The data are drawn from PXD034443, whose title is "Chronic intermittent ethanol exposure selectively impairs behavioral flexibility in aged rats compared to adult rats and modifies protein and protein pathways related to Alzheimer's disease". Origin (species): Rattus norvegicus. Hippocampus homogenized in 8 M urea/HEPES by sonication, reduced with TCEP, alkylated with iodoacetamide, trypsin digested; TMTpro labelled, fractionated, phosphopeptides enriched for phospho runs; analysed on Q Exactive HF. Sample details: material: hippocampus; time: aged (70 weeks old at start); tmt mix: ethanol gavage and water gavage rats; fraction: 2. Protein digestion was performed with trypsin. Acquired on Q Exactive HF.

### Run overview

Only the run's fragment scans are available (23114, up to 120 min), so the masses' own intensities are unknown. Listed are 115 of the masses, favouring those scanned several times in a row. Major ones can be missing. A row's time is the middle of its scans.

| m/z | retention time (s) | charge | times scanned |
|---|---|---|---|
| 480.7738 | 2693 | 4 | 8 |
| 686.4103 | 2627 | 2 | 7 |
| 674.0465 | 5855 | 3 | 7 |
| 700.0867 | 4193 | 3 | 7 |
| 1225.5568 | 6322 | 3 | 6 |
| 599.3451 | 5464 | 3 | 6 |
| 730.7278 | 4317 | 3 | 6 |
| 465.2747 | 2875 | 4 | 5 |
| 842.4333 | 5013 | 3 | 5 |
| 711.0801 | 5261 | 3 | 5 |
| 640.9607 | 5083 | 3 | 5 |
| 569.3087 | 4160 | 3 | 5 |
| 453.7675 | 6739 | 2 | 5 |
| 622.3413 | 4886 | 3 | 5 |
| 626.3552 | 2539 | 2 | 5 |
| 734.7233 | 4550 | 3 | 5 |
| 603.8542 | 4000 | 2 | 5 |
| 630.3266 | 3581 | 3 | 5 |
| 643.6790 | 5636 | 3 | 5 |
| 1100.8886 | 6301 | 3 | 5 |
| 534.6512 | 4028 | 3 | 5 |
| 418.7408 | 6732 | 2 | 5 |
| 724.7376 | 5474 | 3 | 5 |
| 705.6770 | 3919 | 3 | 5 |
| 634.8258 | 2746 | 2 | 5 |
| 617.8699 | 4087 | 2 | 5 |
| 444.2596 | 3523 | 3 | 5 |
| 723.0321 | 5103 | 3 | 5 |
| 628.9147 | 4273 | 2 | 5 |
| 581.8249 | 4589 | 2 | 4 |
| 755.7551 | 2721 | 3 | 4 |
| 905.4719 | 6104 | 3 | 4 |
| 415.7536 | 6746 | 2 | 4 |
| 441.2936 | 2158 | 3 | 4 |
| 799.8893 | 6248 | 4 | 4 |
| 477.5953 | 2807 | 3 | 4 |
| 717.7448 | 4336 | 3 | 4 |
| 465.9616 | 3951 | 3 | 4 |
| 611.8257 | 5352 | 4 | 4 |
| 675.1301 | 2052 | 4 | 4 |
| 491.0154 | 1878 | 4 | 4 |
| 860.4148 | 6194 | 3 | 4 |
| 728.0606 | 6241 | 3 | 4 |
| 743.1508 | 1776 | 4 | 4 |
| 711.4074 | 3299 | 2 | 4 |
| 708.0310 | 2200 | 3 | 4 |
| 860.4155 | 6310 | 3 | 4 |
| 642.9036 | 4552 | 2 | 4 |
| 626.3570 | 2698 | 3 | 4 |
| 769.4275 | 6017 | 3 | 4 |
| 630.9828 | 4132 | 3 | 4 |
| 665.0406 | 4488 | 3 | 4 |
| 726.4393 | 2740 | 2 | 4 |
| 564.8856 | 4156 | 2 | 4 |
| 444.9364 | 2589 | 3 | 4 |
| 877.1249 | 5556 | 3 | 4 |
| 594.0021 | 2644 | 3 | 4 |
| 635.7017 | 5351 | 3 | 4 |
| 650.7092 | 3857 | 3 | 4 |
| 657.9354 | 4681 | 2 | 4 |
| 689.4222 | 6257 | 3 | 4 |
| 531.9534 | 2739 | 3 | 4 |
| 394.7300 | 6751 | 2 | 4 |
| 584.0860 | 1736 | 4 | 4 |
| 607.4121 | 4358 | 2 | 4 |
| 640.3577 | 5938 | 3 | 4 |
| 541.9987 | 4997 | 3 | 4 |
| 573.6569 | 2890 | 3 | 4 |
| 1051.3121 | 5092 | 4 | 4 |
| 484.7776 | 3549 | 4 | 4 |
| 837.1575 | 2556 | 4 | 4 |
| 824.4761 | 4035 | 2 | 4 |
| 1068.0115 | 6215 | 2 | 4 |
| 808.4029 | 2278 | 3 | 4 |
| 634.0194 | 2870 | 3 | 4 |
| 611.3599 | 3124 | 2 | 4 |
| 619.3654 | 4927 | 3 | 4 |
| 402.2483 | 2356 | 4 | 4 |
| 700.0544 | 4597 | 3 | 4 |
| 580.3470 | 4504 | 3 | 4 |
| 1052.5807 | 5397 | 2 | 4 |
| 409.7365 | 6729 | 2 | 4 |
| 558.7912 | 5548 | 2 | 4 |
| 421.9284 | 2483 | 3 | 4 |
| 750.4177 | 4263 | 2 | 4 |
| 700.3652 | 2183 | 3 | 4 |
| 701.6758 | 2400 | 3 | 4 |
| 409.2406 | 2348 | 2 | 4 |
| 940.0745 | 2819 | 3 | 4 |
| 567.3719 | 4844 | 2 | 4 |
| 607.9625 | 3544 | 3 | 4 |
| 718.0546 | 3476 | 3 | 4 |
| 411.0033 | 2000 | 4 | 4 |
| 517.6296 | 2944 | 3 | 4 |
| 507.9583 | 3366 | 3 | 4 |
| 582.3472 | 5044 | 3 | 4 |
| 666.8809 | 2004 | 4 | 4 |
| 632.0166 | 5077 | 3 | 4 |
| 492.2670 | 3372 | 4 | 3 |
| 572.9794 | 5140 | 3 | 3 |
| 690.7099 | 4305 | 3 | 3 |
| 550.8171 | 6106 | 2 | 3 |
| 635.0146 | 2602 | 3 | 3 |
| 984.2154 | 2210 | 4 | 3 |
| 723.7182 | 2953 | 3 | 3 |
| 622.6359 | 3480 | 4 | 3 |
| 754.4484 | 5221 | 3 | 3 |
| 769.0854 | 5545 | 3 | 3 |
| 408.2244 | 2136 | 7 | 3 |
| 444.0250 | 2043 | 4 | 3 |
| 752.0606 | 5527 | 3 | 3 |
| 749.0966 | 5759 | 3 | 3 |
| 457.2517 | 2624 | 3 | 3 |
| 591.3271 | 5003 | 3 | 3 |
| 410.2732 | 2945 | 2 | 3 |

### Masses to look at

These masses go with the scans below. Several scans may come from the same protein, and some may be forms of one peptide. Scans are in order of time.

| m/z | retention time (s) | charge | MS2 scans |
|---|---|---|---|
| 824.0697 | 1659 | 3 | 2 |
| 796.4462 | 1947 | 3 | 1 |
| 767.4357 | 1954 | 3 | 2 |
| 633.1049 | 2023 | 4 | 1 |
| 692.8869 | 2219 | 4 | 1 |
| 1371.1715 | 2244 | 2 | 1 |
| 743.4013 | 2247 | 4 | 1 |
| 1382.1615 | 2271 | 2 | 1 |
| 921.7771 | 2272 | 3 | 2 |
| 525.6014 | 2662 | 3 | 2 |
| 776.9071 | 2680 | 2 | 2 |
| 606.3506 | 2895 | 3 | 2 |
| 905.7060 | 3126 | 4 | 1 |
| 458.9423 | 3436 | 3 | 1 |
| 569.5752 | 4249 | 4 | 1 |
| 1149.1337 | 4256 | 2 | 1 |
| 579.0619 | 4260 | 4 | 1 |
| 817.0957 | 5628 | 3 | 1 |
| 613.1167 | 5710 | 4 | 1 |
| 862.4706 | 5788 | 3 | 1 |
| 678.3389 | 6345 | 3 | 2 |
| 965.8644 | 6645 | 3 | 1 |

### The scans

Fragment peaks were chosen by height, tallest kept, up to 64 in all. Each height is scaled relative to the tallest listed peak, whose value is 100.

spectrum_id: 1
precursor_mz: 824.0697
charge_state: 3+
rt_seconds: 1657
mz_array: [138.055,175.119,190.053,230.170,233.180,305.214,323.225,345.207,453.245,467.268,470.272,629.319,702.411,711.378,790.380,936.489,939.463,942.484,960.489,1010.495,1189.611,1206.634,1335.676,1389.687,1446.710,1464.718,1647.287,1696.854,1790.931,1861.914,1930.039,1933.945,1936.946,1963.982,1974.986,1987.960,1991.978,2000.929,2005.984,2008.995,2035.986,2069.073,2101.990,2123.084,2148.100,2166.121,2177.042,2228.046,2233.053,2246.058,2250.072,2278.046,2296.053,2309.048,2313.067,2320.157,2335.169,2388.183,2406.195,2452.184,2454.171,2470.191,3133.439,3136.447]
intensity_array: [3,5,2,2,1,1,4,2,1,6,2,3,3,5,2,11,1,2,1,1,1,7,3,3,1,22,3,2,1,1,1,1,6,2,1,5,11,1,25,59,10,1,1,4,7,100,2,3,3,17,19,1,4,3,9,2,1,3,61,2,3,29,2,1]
Interpretation: [+42.0106]-M[+15.9949]DPGK[+304.2071]DEENRPQPSGPPTR
Match probability: 99%
Marked peaks: 175.119 is y1; 190.053 is b1; 305.214 is cleaved tag; 453.245 is y4-NH3; 470.272 is y4; 702.411 is int(DPGK[+304.2071]); 711.378 is y7; 790.380 is y14^2+; 936.489 is y9; 942.484 is b6-CH4SO; 960.489 is int(PGK[+304.2071]DEE); 1189.611 is y11-NH3; 1206.634 is y11; 1335.676 is y12; 1446.710 is y13-H2O; 1464.718 is y13; 2000.929 is b15; 2069.073 is y16; 2148.100 is y17-H2O; 2166.121 is y17; 2177.042 is b17-H2O; 2470.191 is precursor

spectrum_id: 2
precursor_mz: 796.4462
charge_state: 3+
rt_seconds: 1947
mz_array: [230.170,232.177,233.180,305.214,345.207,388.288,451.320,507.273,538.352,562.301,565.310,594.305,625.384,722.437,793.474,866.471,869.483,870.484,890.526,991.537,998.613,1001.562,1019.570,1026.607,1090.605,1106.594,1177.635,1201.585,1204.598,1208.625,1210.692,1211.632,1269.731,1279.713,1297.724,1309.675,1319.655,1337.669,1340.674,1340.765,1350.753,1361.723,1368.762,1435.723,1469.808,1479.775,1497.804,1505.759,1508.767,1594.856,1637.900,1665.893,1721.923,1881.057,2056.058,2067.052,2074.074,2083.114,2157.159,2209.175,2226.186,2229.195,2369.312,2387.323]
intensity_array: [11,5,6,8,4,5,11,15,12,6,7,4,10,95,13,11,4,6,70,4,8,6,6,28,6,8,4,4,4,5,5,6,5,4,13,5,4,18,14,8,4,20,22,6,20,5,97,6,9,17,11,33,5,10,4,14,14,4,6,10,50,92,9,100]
Interpretation: [+304.2071]-SDSK[+304.2071]PSSAEPAPSSK[+304.2071]
Match probability: 99%
Marked peaks: 305.214 is cleaved tag; 451.320 is y1; 507.273 is b2; 538.352 is y2; 594.305 is b3; 625.384 is y3; 722.437 is y4; 793.474 is y5; 890.526 is y6; 998.613 is a4; 1001.562 is y7-H2O; 1019.570 is y7; 1026.607 is b4; 1090.605 is y8; 1177.635 is y9; 1210.692 is b6; 1269.731 is a7; 1279.713 is b7-H2O; 1297.724 is b7; 1340.765 is a8; 1350.753 is b8-H2O; 1361.723 is y11; 1368.762 is b8; 1469.808 is a9; 1497.804 is b9; 1594.856 is b10; 1637.900 is a11; 1665.893 is b11; 1881.057 is y13; 2387.323 is precursor

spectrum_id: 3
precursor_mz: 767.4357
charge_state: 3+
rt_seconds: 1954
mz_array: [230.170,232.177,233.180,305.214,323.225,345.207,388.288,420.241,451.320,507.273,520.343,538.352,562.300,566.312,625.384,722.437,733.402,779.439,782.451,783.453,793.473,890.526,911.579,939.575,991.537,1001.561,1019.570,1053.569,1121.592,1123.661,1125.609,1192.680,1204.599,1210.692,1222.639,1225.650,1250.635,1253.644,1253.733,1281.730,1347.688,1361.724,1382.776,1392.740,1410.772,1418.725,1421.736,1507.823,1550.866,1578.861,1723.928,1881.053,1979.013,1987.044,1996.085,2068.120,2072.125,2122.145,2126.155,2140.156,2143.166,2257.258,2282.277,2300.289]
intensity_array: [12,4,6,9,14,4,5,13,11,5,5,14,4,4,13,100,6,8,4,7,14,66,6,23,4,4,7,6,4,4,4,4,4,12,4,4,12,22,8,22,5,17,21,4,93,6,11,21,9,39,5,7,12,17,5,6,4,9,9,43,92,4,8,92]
Relative to scan 2, this peptide measures about 87.03 Da lighter. The peaks in common include that scan's y2, y3, y4, y5, y6, y7, y11 and y13. Moved by the same mass: that scan's b2 to 420.241 (b1 here), b3 to 507.273 (b2 here), b4 to 939.575 (b3 here), b6 to 1123.661 (b5 here), b7 to 1210.692 (b6 here).
Interpretation: [+304.2071]-DSK[+304.2071]PSSAEPAPSSK[+304.2071]
Match probability: 99%
Marked peaks: 305.214 is cleaved tag; 420.241 is b1; 451.320 is y1; 507.273 is b2; 520.343 is y2-H2O; 538.352 is y2; 625.384 is y3; 722.437 is y4; 793.473 is y5; 890.526 is y6; 911.579 is a3; 939.575 is b3; 1001.561 is y7-H2O; 1019.570 is y7; 1123.661 is b5; 1192.680 is b6-H2O; 1210.692 is b6; 1253.733 is a7; 1281.730 is b7; 1361.724 is y11; 1382.776 is a8; 1410.772 is b8; 1507.823 is b9; 1550.866 is a10; 1578.861 is b10; 1881.053 is y13; 2300.289 is precursor

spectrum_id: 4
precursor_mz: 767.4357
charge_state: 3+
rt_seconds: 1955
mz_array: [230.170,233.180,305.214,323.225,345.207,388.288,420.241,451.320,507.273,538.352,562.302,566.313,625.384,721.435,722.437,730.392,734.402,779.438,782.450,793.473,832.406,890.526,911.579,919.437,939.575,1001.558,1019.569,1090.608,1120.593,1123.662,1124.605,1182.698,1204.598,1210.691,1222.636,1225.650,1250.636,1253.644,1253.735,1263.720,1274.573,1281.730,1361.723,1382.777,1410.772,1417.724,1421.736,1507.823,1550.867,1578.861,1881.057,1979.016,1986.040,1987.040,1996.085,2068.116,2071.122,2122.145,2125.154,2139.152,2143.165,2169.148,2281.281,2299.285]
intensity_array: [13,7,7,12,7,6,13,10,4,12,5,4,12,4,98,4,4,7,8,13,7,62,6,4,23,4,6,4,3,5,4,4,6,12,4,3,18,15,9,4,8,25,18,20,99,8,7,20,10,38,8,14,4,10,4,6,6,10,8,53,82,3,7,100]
The same precursor as scan 3 and at about the same time. The peaks in common include that scan's y2, y3, y4, y5, y6, y7, y11 and y13.
Interpretation: [+304.2071]-DSK[+304.2071]PSSAEPAPSSK[+304.2071]
Match probability: 99%
Marked peaks: 305.214 is cleaved tag; 420.241 is b1; 451.320 is y1; 507.273 is b2; 538.352 is y2; 625.384 is y3; 722.437 is y4; 793.473 is y5; 890.526 is y6; 911.579 is a3; 939.575 is b3; 1001.558 is y7-H2O; 1019.569 is y7; 1090.608 is y8; 1123.662 is b5; 1182.698 is a6; 1210.691 is b6; 1253.735 is a7; 1263.720 is b7-H2O; 1281.730 is b7; 1361.723 is y11; 1382.777 is a8; 1410.772 is b8; 1507.823 is b9; 1550.867 is a10; 1578.861 is b10; 1881.057 is y13

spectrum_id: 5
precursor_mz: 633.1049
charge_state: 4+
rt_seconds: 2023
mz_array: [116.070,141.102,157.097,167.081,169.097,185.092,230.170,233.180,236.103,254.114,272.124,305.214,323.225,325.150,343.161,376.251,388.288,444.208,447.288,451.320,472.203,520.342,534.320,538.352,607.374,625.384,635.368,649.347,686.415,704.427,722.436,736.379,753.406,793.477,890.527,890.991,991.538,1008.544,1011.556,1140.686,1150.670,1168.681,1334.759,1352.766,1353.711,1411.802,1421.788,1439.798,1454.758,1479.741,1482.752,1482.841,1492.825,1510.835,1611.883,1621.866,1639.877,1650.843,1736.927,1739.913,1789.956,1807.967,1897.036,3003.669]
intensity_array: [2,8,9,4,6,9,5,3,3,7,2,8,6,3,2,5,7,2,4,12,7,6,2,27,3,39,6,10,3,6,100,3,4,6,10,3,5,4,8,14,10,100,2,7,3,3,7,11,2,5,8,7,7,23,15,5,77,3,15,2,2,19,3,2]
Relative to scan 2, the neutral mass is about 142.07 Da heavier. Shared peaks include that scan's y1, y2, y3, y4, y5 and y6. Moved by the same mass: scan 2's b2 to 649.347 (b4 here), b3 to 736.379 (b5 here), b4 to 1168.681 (b6 here), b6 to 1352.766 (b8 here), b7 to 1439.798 (b9 here).
Interpretation: [+304.2071]-AASDSK[+304.2071]PSSAEPAPSSK[+304.2071]
Match probability: 99%
Marked peaks: 141.102 is int(PA-CO); 157.097 is int(PS-CO); 167.081 is int(PS-H2O); 169.097 is int(PA); 185.092 is int(PS); 254.114 is int(PSS-H2O); 272.124 is int(PSS); 305.214 is cleaved tag; 343.161 is int(PSSA); 376.251 is b1; 447.288 is b2; 451.320 is y1; 472.203 is int(PSSAE); 520.342 is y2-H2O; 534.320 is b3; 538.352 is y2; 607.374 is y3-H2O; 625.384 is y3; 635.368 is int(DSK[+304.2071]); 649.347 is b4; 704.427 is y4-H2O; 722.436 is y4; 736.379 is b5; 793.477 is y5; 890.527 is y6; 1140.686 is a6; 1150.670 is b6-H2O; 1168.681 is b6; 1334.759 is b8-H2O; 1352.766 is b8; 1411.802 is a9; 1421.788 is b9-H2O; 1439.798 is b9; 1482.841 is a10; 1492.825 is b10-H2O; 1510.835 is b10; 1611.883 is a11; 1621.866 is b11-H2O; 1639.877 is b11; 1736.927 is b12; 1789.956 is b13-H2O; 1807.967 is b13

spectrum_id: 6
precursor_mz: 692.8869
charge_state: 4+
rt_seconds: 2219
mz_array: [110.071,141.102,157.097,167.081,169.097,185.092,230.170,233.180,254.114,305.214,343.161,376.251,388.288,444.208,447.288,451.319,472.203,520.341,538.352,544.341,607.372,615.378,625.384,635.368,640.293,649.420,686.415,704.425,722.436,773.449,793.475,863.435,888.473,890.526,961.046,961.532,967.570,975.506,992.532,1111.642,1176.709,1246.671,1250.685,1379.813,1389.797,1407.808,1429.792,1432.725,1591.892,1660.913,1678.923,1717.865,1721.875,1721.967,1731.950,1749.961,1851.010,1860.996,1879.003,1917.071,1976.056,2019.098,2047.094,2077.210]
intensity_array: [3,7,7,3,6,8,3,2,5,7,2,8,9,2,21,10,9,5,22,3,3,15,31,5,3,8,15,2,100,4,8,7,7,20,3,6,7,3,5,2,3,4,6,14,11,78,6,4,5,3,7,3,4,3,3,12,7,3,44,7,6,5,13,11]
Against scan 5, the neutral mass is about 239.13 Da heavier. Recurring here: scan 5's b1, b2, y1, y2, y3, y4, y5 and y6. Shifted by that mass: scan 5's b3 to 773.449 (b6 here), b4 to 888.473 (b7 here), b5 to 975.506 (b8 here), b6 to 1407.808 (b9 here), b8 to 1591.892 (b11 here).
Interpretation: [+304.2071]-AAPAASDSK[+304.2071]PSSAEPAPSSK[+304.2071]
Match probability: 99%
Marked peaks: 141.102 is int(AP-CO); 157.097 is int(PS-CO); 167.081 is int(PS-H2O); 169.097 is int(AP); 185.092 is int(PS); 305.214 is cleaved tag; 343.161 is int(PSSA); 376.251 is b1; 447.288 is b2; 451.319 is y1; 472.203 is int(PSSAE); 520.341 is y2-H2O; 538.352 is y2; 544.341 is b3; 607.372 is y3-H2O; 615.378 is b4; 625.384 is y3; 635.368 is int(DSK[+304.2071]); 686.415 is b5; 704.425 is y4-H2O; 722.436 is y4; 773.449 is b6; 793.475 is y5; 888.473 is b7; 890.526 is y6; 975.506 is b8; 1379.813 is a9; 1389.797 is b9-H2O; 1407.808 is b9; 1591.892 is b11; 1660.913 is b12-H2O; 1678.923 is b12; 1721.967 is a13; 1731.950 is b13-H2O; 1749.961 is b13; 1851.010 is a14; 1860.996 is b14-H2O; 1879.003 is b14; 1976.056 is b15; 2019.098 is a16; 2047.094 is b16

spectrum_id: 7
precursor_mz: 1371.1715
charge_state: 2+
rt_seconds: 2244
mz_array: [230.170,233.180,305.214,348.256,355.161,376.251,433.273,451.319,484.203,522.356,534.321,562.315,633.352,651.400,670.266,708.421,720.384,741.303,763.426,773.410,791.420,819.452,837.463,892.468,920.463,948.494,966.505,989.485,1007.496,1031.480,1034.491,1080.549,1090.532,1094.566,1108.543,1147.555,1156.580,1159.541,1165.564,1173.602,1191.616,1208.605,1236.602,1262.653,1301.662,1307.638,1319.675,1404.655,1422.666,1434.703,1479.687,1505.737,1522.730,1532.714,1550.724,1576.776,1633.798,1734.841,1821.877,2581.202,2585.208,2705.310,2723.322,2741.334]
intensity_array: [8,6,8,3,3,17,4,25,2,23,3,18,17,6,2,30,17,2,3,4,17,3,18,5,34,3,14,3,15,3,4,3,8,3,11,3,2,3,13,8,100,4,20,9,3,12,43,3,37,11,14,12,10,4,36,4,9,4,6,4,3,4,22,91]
Interpretation: [+304.2071]-AGEASAESTGAADGAPQEEGEAK[+304.2071]
Match probability: 99%
Marked peaks: 305.214 is cleaved tag; 348.256 is a1; 355.161 is int(PQE); 376.251 is b1; 433.273 is b2; 451.319 is y1; 484.203 is int(PQEE); 522.356 is y2; 534.321 is a3; 562.315 is b3; 633.352 is b4; 651.400 is y3; 670.266 is int(PQEEGE); 708.421 is y4; 720.384 is b5; 763.426 is a6; 773.410 is b6-H2O; 791.420 is b6; 819.452 is y5-H2O; 837.463 is y5; 892.468 is a7; 920.463 is b7; 948.494 is y6-H2O; 966.505 is y6; 989.485 is b8-H2O; 1007.496 is b8; 1080.549 is a9; 1094.566 is y7; 1108.543 is b9; 1147.555 is b10-H2O; 1165.564 is b10; 1173.602 is y8-H2O; 1191.616 is y8; 1208.605 is a11; 1236.602 is b11; 1262.653 is y9; 1301.662 is y10-H2O; 1307.638 is b12; 1319.675 is y10; 1404.655 is b13-H2O; 1422.666 is b13; 1434.703 is y11; 1479.687 is b14; 1505.737 is y12; 1522.730 is a15; 1532.714 is b15-H2O; 1550.724 is b15; 1576.776 is y13; 1633.798 is y14; 1734.841 is y15; 1821.877 is y16; 2741.334 is precursor

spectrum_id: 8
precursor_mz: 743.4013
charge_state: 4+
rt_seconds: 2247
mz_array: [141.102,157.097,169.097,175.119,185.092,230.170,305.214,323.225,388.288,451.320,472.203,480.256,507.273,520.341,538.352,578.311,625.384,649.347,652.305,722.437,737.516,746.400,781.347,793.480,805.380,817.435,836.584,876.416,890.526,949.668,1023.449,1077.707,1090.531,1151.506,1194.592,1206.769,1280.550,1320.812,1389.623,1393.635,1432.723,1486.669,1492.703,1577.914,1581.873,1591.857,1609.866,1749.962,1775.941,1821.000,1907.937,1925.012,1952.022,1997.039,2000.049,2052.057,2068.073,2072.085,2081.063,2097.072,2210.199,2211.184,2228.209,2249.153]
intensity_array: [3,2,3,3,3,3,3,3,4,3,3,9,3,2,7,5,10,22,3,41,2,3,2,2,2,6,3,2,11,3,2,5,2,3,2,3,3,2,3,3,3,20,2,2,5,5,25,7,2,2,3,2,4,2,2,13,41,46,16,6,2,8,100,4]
Relative to scan 6, this peptide measures about 202.06 Da heavier. Recurring here: that scan's y1, y2, y3, y4, y5 and y6. Moved by the same mass: scan 6's b1 to 578.311 (b3 here), b2 to 649.347 (b4 here), b3 to 746.400 (b5 here), b4 to 817.435 (b6 here), b7 to 1090.531 (b9 here).
Interpretation: [+304.2071]-SDAAPAASDSK[+304.2071]PSSAEPAPSSK[+304.2071]
Match probability: 99%
Marked peaks: 305.214 is cleaved tag; 451.320 is y1; 472.203 is int(PSSAE); 507.273 is b2; 520.341 is y2-H2O; 538.352 is y2; 578.311 is b3; 625.384 is y3; 649.347 is b4; 722.437 is y4; 746.400 is b5; 793.480 is y5; 817.435 is b6; 890.526 is y6; 1090.531 is b9; 1581.873 is a11; 1591.857 is b11-H2O; 1609.866 is b11; 1775.941 is b13-H2O; 1952.022 is b15; 2081.063 is b16; 2249.153 is b18

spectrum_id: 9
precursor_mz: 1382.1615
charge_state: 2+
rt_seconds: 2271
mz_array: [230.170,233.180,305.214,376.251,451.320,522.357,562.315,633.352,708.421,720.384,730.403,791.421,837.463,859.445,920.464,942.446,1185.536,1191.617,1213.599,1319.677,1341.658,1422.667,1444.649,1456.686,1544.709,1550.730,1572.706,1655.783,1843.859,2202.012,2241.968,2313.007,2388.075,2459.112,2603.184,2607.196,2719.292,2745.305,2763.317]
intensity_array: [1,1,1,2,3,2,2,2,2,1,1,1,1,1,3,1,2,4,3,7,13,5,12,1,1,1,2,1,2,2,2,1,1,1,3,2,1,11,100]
Compared with scan 7, this peptide measures about 21.98 Da heavier. The peaks in common include scan 7's b6, b7, y1, y2, y4, y5, y8 and y10. Moved by the same mass: scan 7's b13 to 1444.649, b15 to 1572.706, y11 to 1456.686, y14 to 1655.783, y16 to 1843.859.
Interpretation: [+304.2071]-AGEASAESTGAADGAPQEEGEAK[+304.2071], carrying a sodium ion in place of a proton (+21.982 Da) at an undetermined site
Match probability: 90%
Marked peaks: 305.214 is cleaved tag; 376.251 is b1; 451.320 is y1; 522.357 is y2; 562.315 is b3; 633.352 is b4; 708.421 is y4; 720.384 is b5; 791.421 is b6; 837.463 is y5; 920.464 is b7; 1185.536 is y22-H2O^2+; 1191.617 is y8; 1319.677 is y10; 1444.649 is b13; 1456.686 is y11; 1544.709 is a15; 1572.706 is b15; 1655.783 is y14; 1843.859 is y16; 2202.012 is y20; 2241.968 is b21; 2313.007 is b22; 2388.075 is y22; 2763.317 is precursor

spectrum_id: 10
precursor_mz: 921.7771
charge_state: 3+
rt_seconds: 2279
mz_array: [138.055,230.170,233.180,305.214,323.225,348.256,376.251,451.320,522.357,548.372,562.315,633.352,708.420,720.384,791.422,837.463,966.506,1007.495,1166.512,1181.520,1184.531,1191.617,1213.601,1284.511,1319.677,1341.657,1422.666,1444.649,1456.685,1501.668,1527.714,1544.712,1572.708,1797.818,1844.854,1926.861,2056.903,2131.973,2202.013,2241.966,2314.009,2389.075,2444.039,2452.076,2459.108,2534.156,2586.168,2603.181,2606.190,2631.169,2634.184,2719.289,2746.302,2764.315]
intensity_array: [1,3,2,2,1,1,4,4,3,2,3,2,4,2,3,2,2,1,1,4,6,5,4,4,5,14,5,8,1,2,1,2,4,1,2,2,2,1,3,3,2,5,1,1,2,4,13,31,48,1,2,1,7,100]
Same neutral mass as scan 9, at another charge and at about the same time. Recurring here: scan 9's y1, y2, y4, y5, y8, y10, y11 and y20.
Interpretation: [+304.2071]-AGEASAESTGAADGAPQEEGEAK[+304.2071] and a sodium ion in place of a proton (+21.982 Da), position not fixed by the fragments
Match probability: 90%
Marked peaks: 305.214 is cleaved tag; 348.256 is a1; 376.251 is b1; 451.320 is y1; 522.357 is y2; 562.315 is b3; 633.352 is b4; 708.420 is y4; 720.384 is b5; 791.422 is b6; 837.463 is y5; 966.506 is y6; 1007.495 is b8; 1191.617 is y8; 1319.677 is y10; 1444.649 is b13; 1456.685 is y11; 1501.668 is b14; 1527.714 is y12; 1544.712 is a15; 1572.708 is b15; 1797.818 is b17; 1926.861 is b18; 2202.013 is y20; 2241.966 is b21; 2314.009 is y21-NH3

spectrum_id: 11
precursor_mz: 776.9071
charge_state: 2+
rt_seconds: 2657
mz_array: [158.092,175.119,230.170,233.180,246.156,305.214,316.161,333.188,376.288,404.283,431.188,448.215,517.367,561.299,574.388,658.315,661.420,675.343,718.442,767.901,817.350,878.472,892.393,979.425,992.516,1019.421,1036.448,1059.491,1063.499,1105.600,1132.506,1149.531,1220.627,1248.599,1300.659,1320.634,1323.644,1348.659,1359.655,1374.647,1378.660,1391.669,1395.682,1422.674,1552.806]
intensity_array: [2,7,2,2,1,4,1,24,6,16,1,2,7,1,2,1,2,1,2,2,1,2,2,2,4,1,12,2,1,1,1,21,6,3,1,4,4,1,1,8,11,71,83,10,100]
Interpretation: [+304.2071]-VIGSGC[+57.0215]NLDSAR
Match probability: 99%
Marked peaks: 158.092 is y1-NH3; 175.119 is y1; 246.156 is y2; 305.214 is cleaved tag; 316.161 is y3-NH3; 333.188 is y3; 376.288 is a1; 404.283 is b1; 431.188 is y4-NH3; 448.215 is y4; 517.367 is b2; 561.299 is y5; 574.388 is b3; 658.315 is y6-NH3; 661.420 is b4; 675.343 is y6; 718.442 is b5; 767.901 is precursor-H2O^2+; 878.472 is b6; 892.393 is y8; 979.425 is y9; 992.516 is b7; 1019.421 is y10-NH3; 1036.448 is y10; 1105.600 is b8; 1132.506 is y11-NH3; 1149.531 is y11; 1220.627 is b9; 1552.806 is precursor

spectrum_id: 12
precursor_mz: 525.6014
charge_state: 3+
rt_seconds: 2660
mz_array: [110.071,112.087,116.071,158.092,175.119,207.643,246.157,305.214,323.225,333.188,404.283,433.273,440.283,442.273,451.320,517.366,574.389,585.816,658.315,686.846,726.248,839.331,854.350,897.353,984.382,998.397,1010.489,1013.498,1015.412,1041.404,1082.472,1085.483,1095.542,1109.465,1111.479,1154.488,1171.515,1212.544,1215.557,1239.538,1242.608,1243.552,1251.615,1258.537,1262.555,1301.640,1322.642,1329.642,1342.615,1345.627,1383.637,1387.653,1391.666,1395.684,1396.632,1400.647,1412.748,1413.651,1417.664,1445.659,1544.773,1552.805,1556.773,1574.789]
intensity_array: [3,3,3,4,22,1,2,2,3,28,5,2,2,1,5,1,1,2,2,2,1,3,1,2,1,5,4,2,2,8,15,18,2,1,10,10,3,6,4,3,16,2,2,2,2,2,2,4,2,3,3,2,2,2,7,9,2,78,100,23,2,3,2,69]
Relative to scan 11, this peptide measures about 21.98 Da heavier. The peaks in common include that scan's b1, b2, b3, y1, y2 and y3. Shifted by that mass: scan 11's b9 to 1242.608, y11 to 1171.515.
Interpretation: [+304.2071]-VIGSGC[+57.0215]NLDSAR and a sodium ion in place of a proton (+21.982 Da), position not fixed by the fragments
Match probability: 90%
Marked peaks: 112.087 is imm(R-NH3); 158.092 is y1-NH3; 175.119 is y1; 246.157 is y2; 305.214 is cleaved tag; 333.188 is y3; 404.283 is b1; 517.366 is b2; 574.389 is b3; 897.353 is y8-NH3; 984.382 is y9-NH3; 1041.404 is y10-NH3; 1154.488 is y11-NH3; 1171.515 is y11; 1242.608 is b9; 1301.640 is a10; 1329.642 is b10; 1574.789 is precursor

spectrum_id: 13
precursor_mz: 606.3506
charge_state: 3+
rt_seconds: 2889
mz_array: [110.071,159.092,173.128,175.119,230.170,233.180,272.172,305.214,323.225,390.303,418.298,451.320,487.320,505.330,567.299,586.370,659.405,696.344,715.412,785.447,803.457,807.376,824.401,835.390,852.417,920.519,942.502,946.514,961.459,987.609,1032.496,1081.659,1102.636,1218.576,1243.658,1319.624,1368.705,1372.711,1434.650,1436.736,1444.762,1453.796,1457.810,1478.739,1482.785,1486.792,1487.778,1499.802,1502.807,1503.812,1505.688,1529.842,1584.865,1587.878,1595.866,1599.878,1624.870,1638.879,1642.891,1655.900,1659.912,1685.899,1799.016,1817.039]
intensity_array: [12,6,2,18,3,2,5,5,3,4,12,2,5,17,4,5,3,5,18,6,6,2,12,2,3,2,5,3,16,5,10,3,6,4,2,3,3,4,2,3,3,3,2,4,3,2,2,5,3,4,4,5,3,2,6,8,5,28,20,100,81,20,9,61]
Interpretation: [+304.2071]-LK[+304.2071]DDEVAQLR, carrying a sodium ion in place of a proton (+21.982 Da) at an undetermined site
Match probability: 40%
Marked peaks: 175.119 is y1; 305.214 is cleaved tag; 390.303 is a1; 418.298 is b1; 586.370 is y5; 715.412 is y6; 835.390 is y7-NH3; 852.417 is y7; 1102.636 is b4; 1529.842 is b8; 1817.039 is precursor

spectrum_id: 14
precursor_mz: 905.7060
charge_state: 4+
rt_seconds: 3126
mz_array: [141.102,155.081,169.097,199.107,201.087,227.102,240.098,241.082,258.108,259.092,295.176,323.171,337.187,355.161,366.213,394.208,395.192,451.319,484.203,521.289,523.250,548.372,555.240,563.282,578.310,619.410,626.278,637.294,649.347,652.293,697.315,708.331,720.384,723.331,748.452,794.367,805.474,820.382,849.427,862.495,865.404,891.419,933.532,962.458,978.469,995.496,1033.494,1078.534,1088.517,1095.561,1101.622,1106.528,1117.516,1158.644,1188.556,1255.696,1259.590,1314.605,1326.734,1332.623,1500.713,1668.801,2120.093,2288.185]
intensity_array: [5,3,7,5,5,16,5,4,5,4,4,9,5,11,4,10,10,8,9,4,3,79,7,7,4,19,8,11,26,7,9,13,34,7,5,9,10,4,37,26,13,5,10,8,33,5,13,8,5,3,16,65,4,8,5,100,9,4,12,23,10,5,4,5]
Interpretation: [+304.2071]-SEGAAEEQPEPAPAPEQEAAAPGPAAGGEAPK[+304.2071]
Match probability: 99%
Marked peaks: 141.102 is int(PA-CO); 155.081 is int(PG); 169.097 is int(PA); 199.107 is int(PE-CO); 201.087 is int(AE); 227.102 is int(PE); 240.098 is int(EQ-H2O); 241.082 is int(EE-H2O); 258.108 is int(EQ); 259.092 is int(EE); 323.171 is int(APGP); 337.187 is int(PAPA); 355.161 is int(EQP); 366.213 is y4-NH3^2+; 394.208 is int(PGPAA); 395.192 is int(PEPA); 451.319 is y1; 484.203 is int(EEQP); 521.289 is b2; 523.250 is int(PAPEQ); 548.372 is y2; 555.240 is int(PEQEA); 563.282 is int(PEPAPA); 578.310 is b3; 619.410 is y3; 626.278 is int(PEQEAA); 649.347 is b4; 652.293 is int(PAPEQE); 720.384 is b5; 748.452 is y4; 805.474 is y5; 849.427 is b6; 862.495 is y6; 933.532 is y7; 978.469 is b7; 1078.534 is a8; 1088.517 is b8-H2O; 1101.622 is y9; 1106.528 is b8; 1158.644 is y10; 1255.696 is y11; 1314.605 is b10-H2O; 1326.734 is y12; 1332.623 is b10; 1500.713 is b12; 1668.801 is b14; 2120.093 is y20; 2288.185 is y22

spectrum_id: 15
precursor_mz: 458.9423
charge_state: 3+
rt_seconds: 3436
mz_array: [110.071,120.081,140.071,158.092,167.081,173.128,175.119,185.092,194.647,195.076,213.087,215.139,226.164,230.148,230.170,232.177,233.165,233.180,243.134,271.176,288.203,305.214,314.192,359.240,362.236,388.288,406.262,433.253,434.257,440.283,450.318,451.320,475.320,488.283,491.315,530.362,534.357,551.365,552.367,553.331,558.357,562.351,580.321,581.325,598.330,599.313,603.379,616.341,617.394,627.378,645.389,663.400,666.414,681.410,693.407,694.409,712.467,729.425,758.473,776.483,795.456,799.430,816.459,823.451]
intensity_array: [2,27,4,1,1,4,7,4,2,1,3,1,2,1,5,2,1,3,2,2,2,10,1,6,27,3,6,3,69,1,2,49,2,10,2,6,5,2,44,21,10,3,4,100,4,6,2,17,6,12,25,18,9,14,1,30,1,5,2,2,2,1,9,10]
Interpretation: unidentified

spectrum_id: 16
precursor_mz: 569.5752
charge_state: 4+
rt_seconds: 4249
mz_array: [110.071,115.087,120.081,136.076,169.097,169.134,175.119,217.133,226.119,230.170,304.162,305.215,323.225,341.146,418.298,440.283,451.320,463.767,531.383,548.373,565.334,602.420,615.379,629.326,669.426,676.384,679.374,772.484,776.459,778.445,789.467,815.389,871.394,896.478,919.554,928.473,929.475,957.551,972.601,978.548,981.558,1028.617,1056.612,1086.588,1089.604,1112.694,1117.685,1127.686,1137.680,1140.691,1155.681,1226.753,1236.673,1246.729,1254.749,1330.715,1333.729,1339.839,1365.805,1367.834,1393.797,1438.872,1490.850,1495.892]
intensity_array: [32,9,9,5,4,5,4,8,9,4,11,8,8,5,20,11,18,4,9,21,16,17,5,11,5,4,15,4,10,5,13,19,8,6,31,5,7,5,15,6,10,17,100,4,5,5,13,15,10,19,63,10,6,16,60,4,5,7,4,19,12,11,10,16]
Interpretation: [+304.2071]-LIAPVADDETAVPNNK[+304.2071]
Match probability: 90%
Marked peaks: 305.215 is cleaved tag; 418.298 is b1; 451.320 is y1; 531.383 is b2; 602.420 is b3; 776.459 is y4

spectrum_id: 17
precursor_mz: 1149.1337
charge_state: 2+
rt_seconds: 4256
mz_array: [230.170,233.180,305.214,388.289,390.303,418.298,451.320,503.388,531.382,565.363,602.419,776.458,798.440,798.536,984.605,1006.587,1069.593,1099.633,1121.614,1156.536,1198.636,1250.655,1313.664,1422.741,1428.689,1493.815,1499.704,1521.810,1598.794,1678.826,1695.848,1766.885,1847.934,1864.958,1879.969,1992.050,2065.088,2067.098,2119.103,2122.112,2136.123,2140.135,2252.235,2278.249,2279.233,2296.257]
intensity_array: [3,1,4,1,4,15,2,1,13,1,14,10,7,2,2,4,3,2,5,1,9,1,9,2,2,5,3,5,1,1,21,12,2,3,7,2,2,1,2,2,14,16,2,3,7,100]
Against scan 16, this peptide measures about 21.98 Da heavier. Shared peaks include scan 16's b1, b2, b3, y1 and y4.
Interpretation: [+304.2071]-LIAPVADDETAVPNNK[+304.2071] and a sodium ion in place of a proton (+21.982 Da), position not fixed by the fragments
Match probability: 90%
Marked peaks: 305.214 is cleaved tag; 390.303 is a1; 418.298 is b1; 451.320 is y1; 503.388 is a2; 531.382 is b2; 565.363 is y2; 602.419 is b3; 776.458 is y4; 798.536 is b5; 984.605 is b7; 1099.633 is b8; 1198.636 is y8; 1250.655 is b9; 1313.664 is y9; 1422.741 is b11; 1428.689 is y10; 1493.815 is a12; 1521.810 is b12; 1598.794 is y12; 1678.826 is y13-NH3; 1695.848 is y13; 1766.885 is y14; 1879.969 is y15

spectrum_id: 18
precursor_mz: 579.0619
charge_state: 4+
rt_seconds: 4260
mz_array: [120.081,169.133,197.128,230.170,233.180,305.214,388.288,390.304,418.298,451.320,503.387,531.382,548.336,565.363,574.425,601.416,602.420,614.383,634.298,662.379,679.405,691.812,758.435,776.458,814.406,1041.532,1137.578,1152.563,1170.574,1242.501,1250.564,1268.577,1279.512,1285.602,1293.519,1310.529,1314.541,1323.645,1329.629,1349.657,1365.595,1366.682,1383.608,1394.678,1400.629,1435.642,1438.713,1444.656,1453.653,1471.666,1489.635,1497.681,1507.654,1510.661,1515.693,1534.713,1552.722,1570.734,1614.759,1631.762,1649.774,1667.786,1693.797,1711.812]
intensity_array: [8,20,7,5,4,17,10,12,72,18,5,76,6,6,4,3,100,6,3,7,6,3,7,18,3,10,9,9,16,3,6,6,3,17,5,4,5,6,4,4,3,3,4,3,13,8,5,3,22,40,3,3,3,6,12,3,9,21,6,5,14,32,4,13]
Relative to scan 16, the neutral mass is about 37.95 Da heavier. The peaks in common include scan 16's b1, b2, b3, y1 and y4.
Interpretation: [+304.2071]-LIAPVADDETAVPNNK[+304.2071] with a calcium ion in place of two protons (+37.947 Da) (unlocalised)
Match probability: 90%
Marked peaks: 169.133 is int(PV-CO); 197.128 is int(PV); 305.214 is cleaved tag; 390.304 is a1; 418.298 is b1; 451.320 is y1; 503.387 is a2; 531.382 is b2; 548.336 is y2-NH3; 565.363 is y2; 574.425 is a3; 602.420 is b3; 662.379 is y3-NH3; 679.405 is y3; 776.458 is y4; 1329.629 is y9; 1349.657 is b10-H2O; 1438.713 is b11; 1444.656 is y10; 1497.681 is y11-H2O; 1515.693 is y11; 1614.759 is y12; 1693.797 is y13-H2O; 1711.812 is y13

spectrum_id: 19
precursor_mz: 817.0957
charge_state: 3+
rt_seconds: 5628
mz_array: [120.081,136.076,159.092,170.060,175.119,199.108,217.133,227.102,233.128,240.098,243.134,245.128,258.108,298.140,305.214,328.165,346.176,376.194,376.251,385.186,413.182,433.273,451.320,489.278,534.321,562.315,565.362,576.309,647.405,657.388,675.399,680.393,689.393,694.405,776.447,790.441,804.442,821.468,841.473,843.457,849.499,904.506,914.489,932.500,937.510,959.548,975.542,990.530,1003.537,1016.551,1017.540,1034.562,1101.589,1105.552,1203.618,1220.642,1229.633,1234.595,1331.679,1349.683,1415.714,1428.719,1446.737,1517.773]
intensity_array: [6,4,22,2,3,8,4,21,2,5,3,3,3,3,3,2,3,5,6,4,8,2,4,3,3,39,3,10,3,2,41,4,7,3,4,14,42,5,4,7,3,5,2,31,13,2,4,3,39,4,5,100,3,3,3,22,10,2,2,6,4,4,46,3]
Interpretation: [+304.2071]-AGELEQAPEWPFTLSISNR
Match probability: 99%
Marked peaks: 120.081 is imm(F); 159.092 is imm(W); 175.119 is y1; 199.108 is int(PE-CO); 217.133 is int(PF-CO); 227.102 is int(PE); 240.098 is int(EQ-H2O); 243.134 is int(EL); 245.128 is int(PF); 258.108 is int(EQ); 298.140 is int(APE); 305.214 is cleaved tag; 328.165 is int(PFT-H2O); 346.176 is int(PFT); 376.194 is y3; 376.251 is b1; 413.182 is int(PEW); 433.273 is b2; 489.278 is y4; 534.321 is a3; 562.315 is b3; 576.309 is y5; 647.405 is a4; 657.388 is b4-H2O; 675.399 is b4; 689.393 is y6; 776.447 is a5; 790.441 is y7; 804.442 is b5; 904.506 is a6; 914.489 is b6-H2O; 932.500 is b6; 937.510 is y8; 975.542 is a7; 1003.537 is b7; 1016.551 is y9-H2O; 1017.540 is y9-NH3; 1034.562 is y9; 1203.618 is y10-NH3; 1220.642 is y10; 1229.633 is b9; 1331.679 is y11-H2O; 1349.683 is y11; 1415.714 is b10; 1428.719 is y12-H2O; 1446.737 is y12; 1517.773 is y13
Likely interfering peptide: [+304.2071]-IDFYFDENPYFENK[+304.2071] (3+), giving 451.320 is y1; 565.362 is y2; 680.393 is b3; 694.405 is y3; 841.473 is y4; 843.457 is b4; 990.530 is b5; 1101.589 is y6; 1105.552 is b6; 1234.595 is b7

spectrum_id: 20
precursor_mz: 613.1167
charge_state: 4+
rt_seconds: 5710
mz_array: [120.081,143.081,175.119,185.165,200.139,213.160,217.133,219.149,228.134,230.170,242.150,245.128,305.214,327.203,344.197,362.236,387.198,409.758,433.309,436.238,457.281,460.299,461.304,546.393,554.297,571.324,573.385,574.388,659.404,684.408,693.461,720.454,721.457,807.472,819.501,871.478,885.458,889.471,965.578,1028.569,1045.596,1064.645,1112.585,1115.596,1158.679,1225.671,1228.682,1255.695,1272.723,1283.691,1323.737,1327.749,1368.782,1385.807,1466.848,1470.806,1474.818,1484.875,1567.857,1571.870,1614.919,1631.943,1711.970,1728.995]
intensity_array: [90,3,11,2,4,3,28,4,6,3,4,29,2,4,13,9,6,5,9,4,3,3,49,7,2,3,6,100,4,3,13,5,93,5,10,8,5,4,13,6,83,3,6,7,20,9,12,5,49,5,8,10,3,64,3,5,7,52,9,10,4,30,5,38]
Interpretation: [+304.2071]-GVLFPFVLNLPEK[+304.2071]PDR
Match probability: 99%
Marked peaks: 120.081 is imm(F); 175.119 is y1; 185.165 is int(VL-CO); 200.139 is int(LN-CO); 213.160 is int(VL); 217.133 is int(FP-CO); 228.134 is int(LN); 245.128 is int(FP); 305.214 is cleaved tag; 327.203 is int(VLN); 344.197 is int(PFV); 362.236 is b1; 387.198 is y3; 433.309 is a2; 457.281 is int(VLFP); 461.304 is b2; 546.393 is a3; 571.324 is int(PFVLN); 574.388 is b3; 659.404 is int(PEK[+304.2071]); 684.408 is y9-H2O^2+; 693.461 is a4; 721.457 is b4; 807.472 is y11-H2O^2+; 819.501 is y4; 965.578 is b6; 1028.569 is y6-NH3; 1045.596 is y6; 1064.645 is b7; 1158.679 is y7; 1255.695 is y8-NH3; 1272.723 is y8; 1368.782 is y9-NH3; 1385.807 is y9; 1484.875 is y10; 1614.919 is y11-NH3; 1631.943 is y11; 1711.970 is y12-NH3; 1728.995 is y12

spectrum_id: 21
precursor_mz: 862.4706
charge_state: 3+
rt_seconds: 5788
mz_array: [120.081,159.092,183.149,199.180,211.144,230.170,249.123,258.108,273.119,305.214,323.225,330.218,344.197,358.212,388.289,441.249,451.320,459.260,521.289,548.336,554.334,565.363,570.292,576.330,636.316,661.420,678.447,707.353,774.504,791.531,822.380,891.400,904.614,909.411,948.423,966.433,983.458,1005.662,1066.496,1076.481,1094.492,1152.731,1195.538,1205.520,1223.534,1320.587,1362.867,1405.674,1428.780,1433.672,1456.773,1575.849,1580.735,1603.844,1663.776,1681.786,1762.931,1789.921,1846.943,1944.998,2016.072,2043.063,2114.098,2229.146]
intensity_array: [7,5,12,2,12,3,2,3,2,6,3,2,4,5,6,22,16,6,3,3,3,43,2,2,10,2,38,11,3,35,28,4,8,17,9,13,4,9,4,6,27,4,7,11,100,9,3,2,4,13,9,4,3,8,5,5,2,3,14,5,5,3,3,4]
Interpretation: [+304.2071]-SEDADSGQEPLFTILINK[+304.2071]
Match probability: 99%
Marked peaks: 120.081 is imm(F); 183.149 is int(PL-CO); 211.144 is int(PL); 249.123 is int(FT); 258.108 is int(QE); 273.119 is int(SGQ); 305.214 is cleaved tag; 358.212 is int(PLF); 451.320 is y1; 459.260 is int(PLFT); 521.289 is b2; 548.336 is y2-NH3; 565.363 is y2; 636.316 is b3; 661.420 is y3-NH3; 678.447 is y3; 707.353 is b4; 774.504 is y4-NH3; 791.531 is y4; 822.380 is b5; 891.400 is b6-H2O; 904.614 is y5; 909.411 is b6; 948.423 is b7-H2O; 966.433 is b7; 1005.662 is y6; 1066.496 is a8; 1076.481 is b8-H2O; 1094.492 is b8; 1152.731 is y7; 1195.538 is a9; 1205.520 is b9-H2O; 1223.534 is b9; 1320.587 is b10; 1362.867 is y9; 1405.674 is a11; 1433.672 is b11; 1580.735 is b12; 1663.776 is b13-H2O; 1681.786 is b13

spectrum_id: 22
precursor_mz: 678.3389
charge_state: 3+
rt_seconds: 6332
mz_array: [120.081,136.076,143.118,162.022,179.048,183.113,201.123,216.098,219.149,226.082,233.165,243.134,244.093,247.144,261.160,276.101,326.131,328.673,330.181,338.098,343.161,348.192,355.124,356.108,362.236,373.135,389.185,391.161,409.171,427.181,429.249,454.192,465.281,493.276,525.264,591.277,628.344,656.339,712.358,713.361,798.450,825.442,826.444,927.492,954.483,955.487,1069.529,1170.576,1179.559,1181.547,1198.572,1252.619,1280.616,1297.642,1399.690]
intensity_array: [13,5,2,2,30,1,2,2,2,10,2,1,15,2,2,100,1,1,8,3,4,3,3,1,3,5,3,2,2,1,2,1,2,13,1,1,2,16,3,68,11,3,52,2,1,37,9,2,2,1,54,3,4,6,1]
Interpretation: [+304.2071]-GMYGIENEVFLSLPC[+57.0215]
Match probability: 99%
Marked peaks: 120.081 is imm(F); 136.076 is imm(Y); 179.048 is y1; 183.113 is int(LS-H2O); 201.123 is int(LS); 216.098 is int(EN-CO); 219.149 is int(VF-CO); 226.082 is int(EN-H2O); 233.165 is int(FL-CO); 243.134 is int(IE); 244.093 is int(EN); 247.144 is int(VF); 261.160 is int(FL); 276.101 is y2; 330.181 is int(FLS-H2O); 343.161 is int(NEV); 348.192 is int(FLS); 355.124 is int(ENE-H2O); 362.236 is b1; 373.135 is int(ENE); 389.185 is y3; 465.281 is a2; 493.276 is b2; 628.344 is a3; 656.339 is b3; 713.361 is b4; 798.450 is a5; 826.444 is b5; 927.492 is a6; 955.487 is b6; 1069.529 is b7; 1170.576 is a8; 1181.547 is b8-NH3; 1198.572 is b8; 1280.616 is b9-NH3; 1297.642 is b9

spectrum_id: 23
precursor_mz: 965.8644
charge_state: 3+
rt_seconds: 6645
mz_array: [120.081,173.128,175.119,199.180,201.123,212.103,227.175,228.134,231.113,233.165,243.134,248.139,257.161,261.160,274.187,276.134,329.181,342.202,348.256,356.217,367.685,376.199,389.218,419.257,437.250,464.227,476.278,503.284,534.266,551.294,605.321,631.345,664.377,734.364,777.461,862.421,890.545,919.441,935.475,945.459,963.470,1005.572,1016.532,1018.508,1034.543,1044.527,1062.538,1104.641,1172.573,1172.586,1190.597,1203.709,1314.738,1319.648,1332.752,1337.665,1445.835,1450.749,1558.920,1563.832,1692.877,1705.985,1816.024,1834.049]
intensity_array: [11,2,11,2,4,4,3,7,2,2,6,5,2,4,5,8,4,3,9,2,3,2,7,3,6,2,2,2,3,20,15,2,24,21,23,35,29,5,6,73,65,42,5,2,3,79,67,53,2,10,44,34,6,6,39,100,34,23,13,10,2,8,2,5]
Interpretation: [+304.2071]-NGEEQTVQFLLEVVDILLNYVR
Match probability: 99%
Marked peaks: 120.081 is imm(F); 173.128 is int(TV-CO); 175.119 is y1; 199.180 is int(LL-CO); 201.123 is int(TV); 227.175 is int(LL); 228.134 is int(VQ); 233.165 is int(FL-CO); 243.134 is int(LE); 248.139 is int(QF-CO); 257.161 is y2-NH3; 261.160 is int(FL); 274.187 is y2; 276.134 is int(QF); 329.181 is int(QTV); 342.202 is int(LEV); 356.217 is int(LLE); 389.218 is int(QFL); 419.257 is b1; 437.250 is y3; 476.278 is b2; 503.284 is int(FLLE); 534.266 is y4-NH3; 551.294 is y4; 605.321 is b3; 664.377 is y5; 734.364 is b4; 777.461 is y6; 862.421 is b5; 890.545 is y7; 935.475 is a6; 945.459 is b6-H2O; 963.470 is b6; 1005.572 is y8; 1034.543 is a7; 1044.527 is b7-H2O; 1062.538 is b7; 1104.641 is y9; 1172.586 is b8-H2O; 1190.597 is b8; 1203.709 is y10; 1314.738 is y11-H2O; 1319.648 is b9-H2O; 1332.752 is y11; 1337.665 is b9; 1445.835 is y12; 1450.749 is b10; 1558.920 is y13; 1563.832 is b11; 1692.877 is b12; 1705.985 is y14; 1816.024 is y15-H2O; 1834.049 is y15

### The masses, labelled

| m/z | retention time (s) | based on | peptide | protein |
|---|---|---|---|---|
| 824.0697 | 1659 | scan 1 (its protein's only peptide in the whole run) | [+42.0106]-M[+15.9949]DPGK[+304.2071]DEENRPQPSGPPTR | Ercc1 (rests on one peptide) |
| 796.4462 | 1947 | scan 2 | [+304.2071]-SDSK[+304.2071]PSSAEPAPSSK[+304.2071] | Basp1 |
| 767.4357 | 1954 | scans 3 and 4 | [+304.2071]-DSK[+304.2071]PSSAEPAPSSK[+304.2071] | Basp1 |
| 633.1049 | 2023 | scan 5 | [+304.2071]-AASDSK[+304.2071]PSSAEPAPSSK[+304.2071] | Basp1 |
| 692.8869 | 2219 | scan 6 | [+304.2071]-AAPAASDSK[+304.2071]PSSAEPAPSSK[+304.2071] | Basp1 |
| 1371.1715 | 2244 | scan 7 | [+304.2071]-AGEASAESTGAADGAPQEEGEAK[+304.2071] | Basp1 |
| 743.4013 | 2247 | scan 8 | [+304.2071]-SDAAPAASDSK[+304.2071]PSSAEPAPSSK[+304.2071] | Basp1 |
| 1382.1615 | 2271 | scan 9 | [+304.2071]-AGEASAESTGAADGAPQEEGEAK[+304.2071], carrying a sodium ion in place of a proton (+21.982 Da) at an undetermined site | Basp1 |
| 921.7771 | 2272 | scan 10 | [+304.2071]-AGEASAESTGAADGAPQEEGEAK[+304.2071] and a sodium ion in place of a proton (+21.982 Da), position not fixed by the fragments | Basp1 |
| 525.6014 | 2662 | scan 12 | [+304.2071]-VIGSGC[+57.0215]NLDSAR + a sodium ion in place of a proton (+21.982 Da) (site open) | Ldhb (or a close relative) |
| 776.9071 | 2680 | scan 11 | [+304.2071]-VIGSGC[+57.0215]NLDSAR | Ldhb (or a close relative) |
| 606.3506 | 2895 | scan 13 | [+304.2071]-LK[+304.2071]DDEVAQLR, carrying a sodium ion in place of a proton (+21.982 Da) at an undetermined site (only a guess) | Ldhb, if the peptide is right |
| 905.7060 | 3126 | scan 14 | [+304.2071]-SEGAAEEQPEPAPAPEQEAAAPGPAAGGEAPK[+304.2071] | Basp1 |
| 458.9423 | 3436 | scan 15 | unassigned | - |
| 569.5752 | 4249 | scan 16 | [+304.2071]-LIAPVADDETAVPNNK[+304.2071] | Ldhb |
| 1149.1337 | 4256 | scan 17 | [+304.2071]-LIAPVADDETAVPNNK[+304.2071] with a sodium ion in place of a proton (+21.982 Da) (unlocalised) | Ldhb |
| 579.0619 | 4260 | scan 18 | [+304.2071]-LIAPVADDETAVPNNK[+304.2071] and a calcium ion in place of two protons (+37.947 Da), position not fixed by the fragments | Ldhb |
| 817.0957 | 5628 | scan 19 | [+304.2071]-AGELEQAPEWPFTLSISNR | Rtkn |
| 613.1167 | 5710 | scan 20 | [+304.2071]-GVLFPFVLNLPEK[+304.2071]PDR | Kbtbd11 |
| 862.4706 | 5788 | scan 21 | [+304.2071]-SEDADSGQEPLFTILINK[+304.2071] | Rtkn |
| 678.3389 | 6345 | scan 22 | [+304.2071]-GMYGIENEVFLSLPC[+57.0215] | Ldhb |
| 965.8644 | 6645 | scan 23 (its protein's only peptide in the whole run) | [+304.2071]-NGEEQTVQFLLEVVDILLNYVR | Gad1 (rests on one peptide) |

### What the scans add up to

- Scans 2, 3, 4, 5, 6, 7, 8, 9, 10 and 14: 7 peptides of Brain abundant, membrane attached signal protein 1 (Basp1, A0ABK0LPS0). These scans cover residues 91-145 and 158-179 of its 221 residues.
- Scans 11, 12, 16, 17, 18 and 22: 3 peptides of L-lactate dehydrogenase B chain (Ldhb, P42123). These scans cover residues 8-23, 159-170 and 280-294 of its 334 residues. 1 of the peptides could also come from a close relative. Scan 13 may belong here too.
- Scans 19 and 21: 2 peptides of Rhotekin (Rtkn, Q6V7V2). These scans cover residues 332-349 and 355-373 of its 548 residues.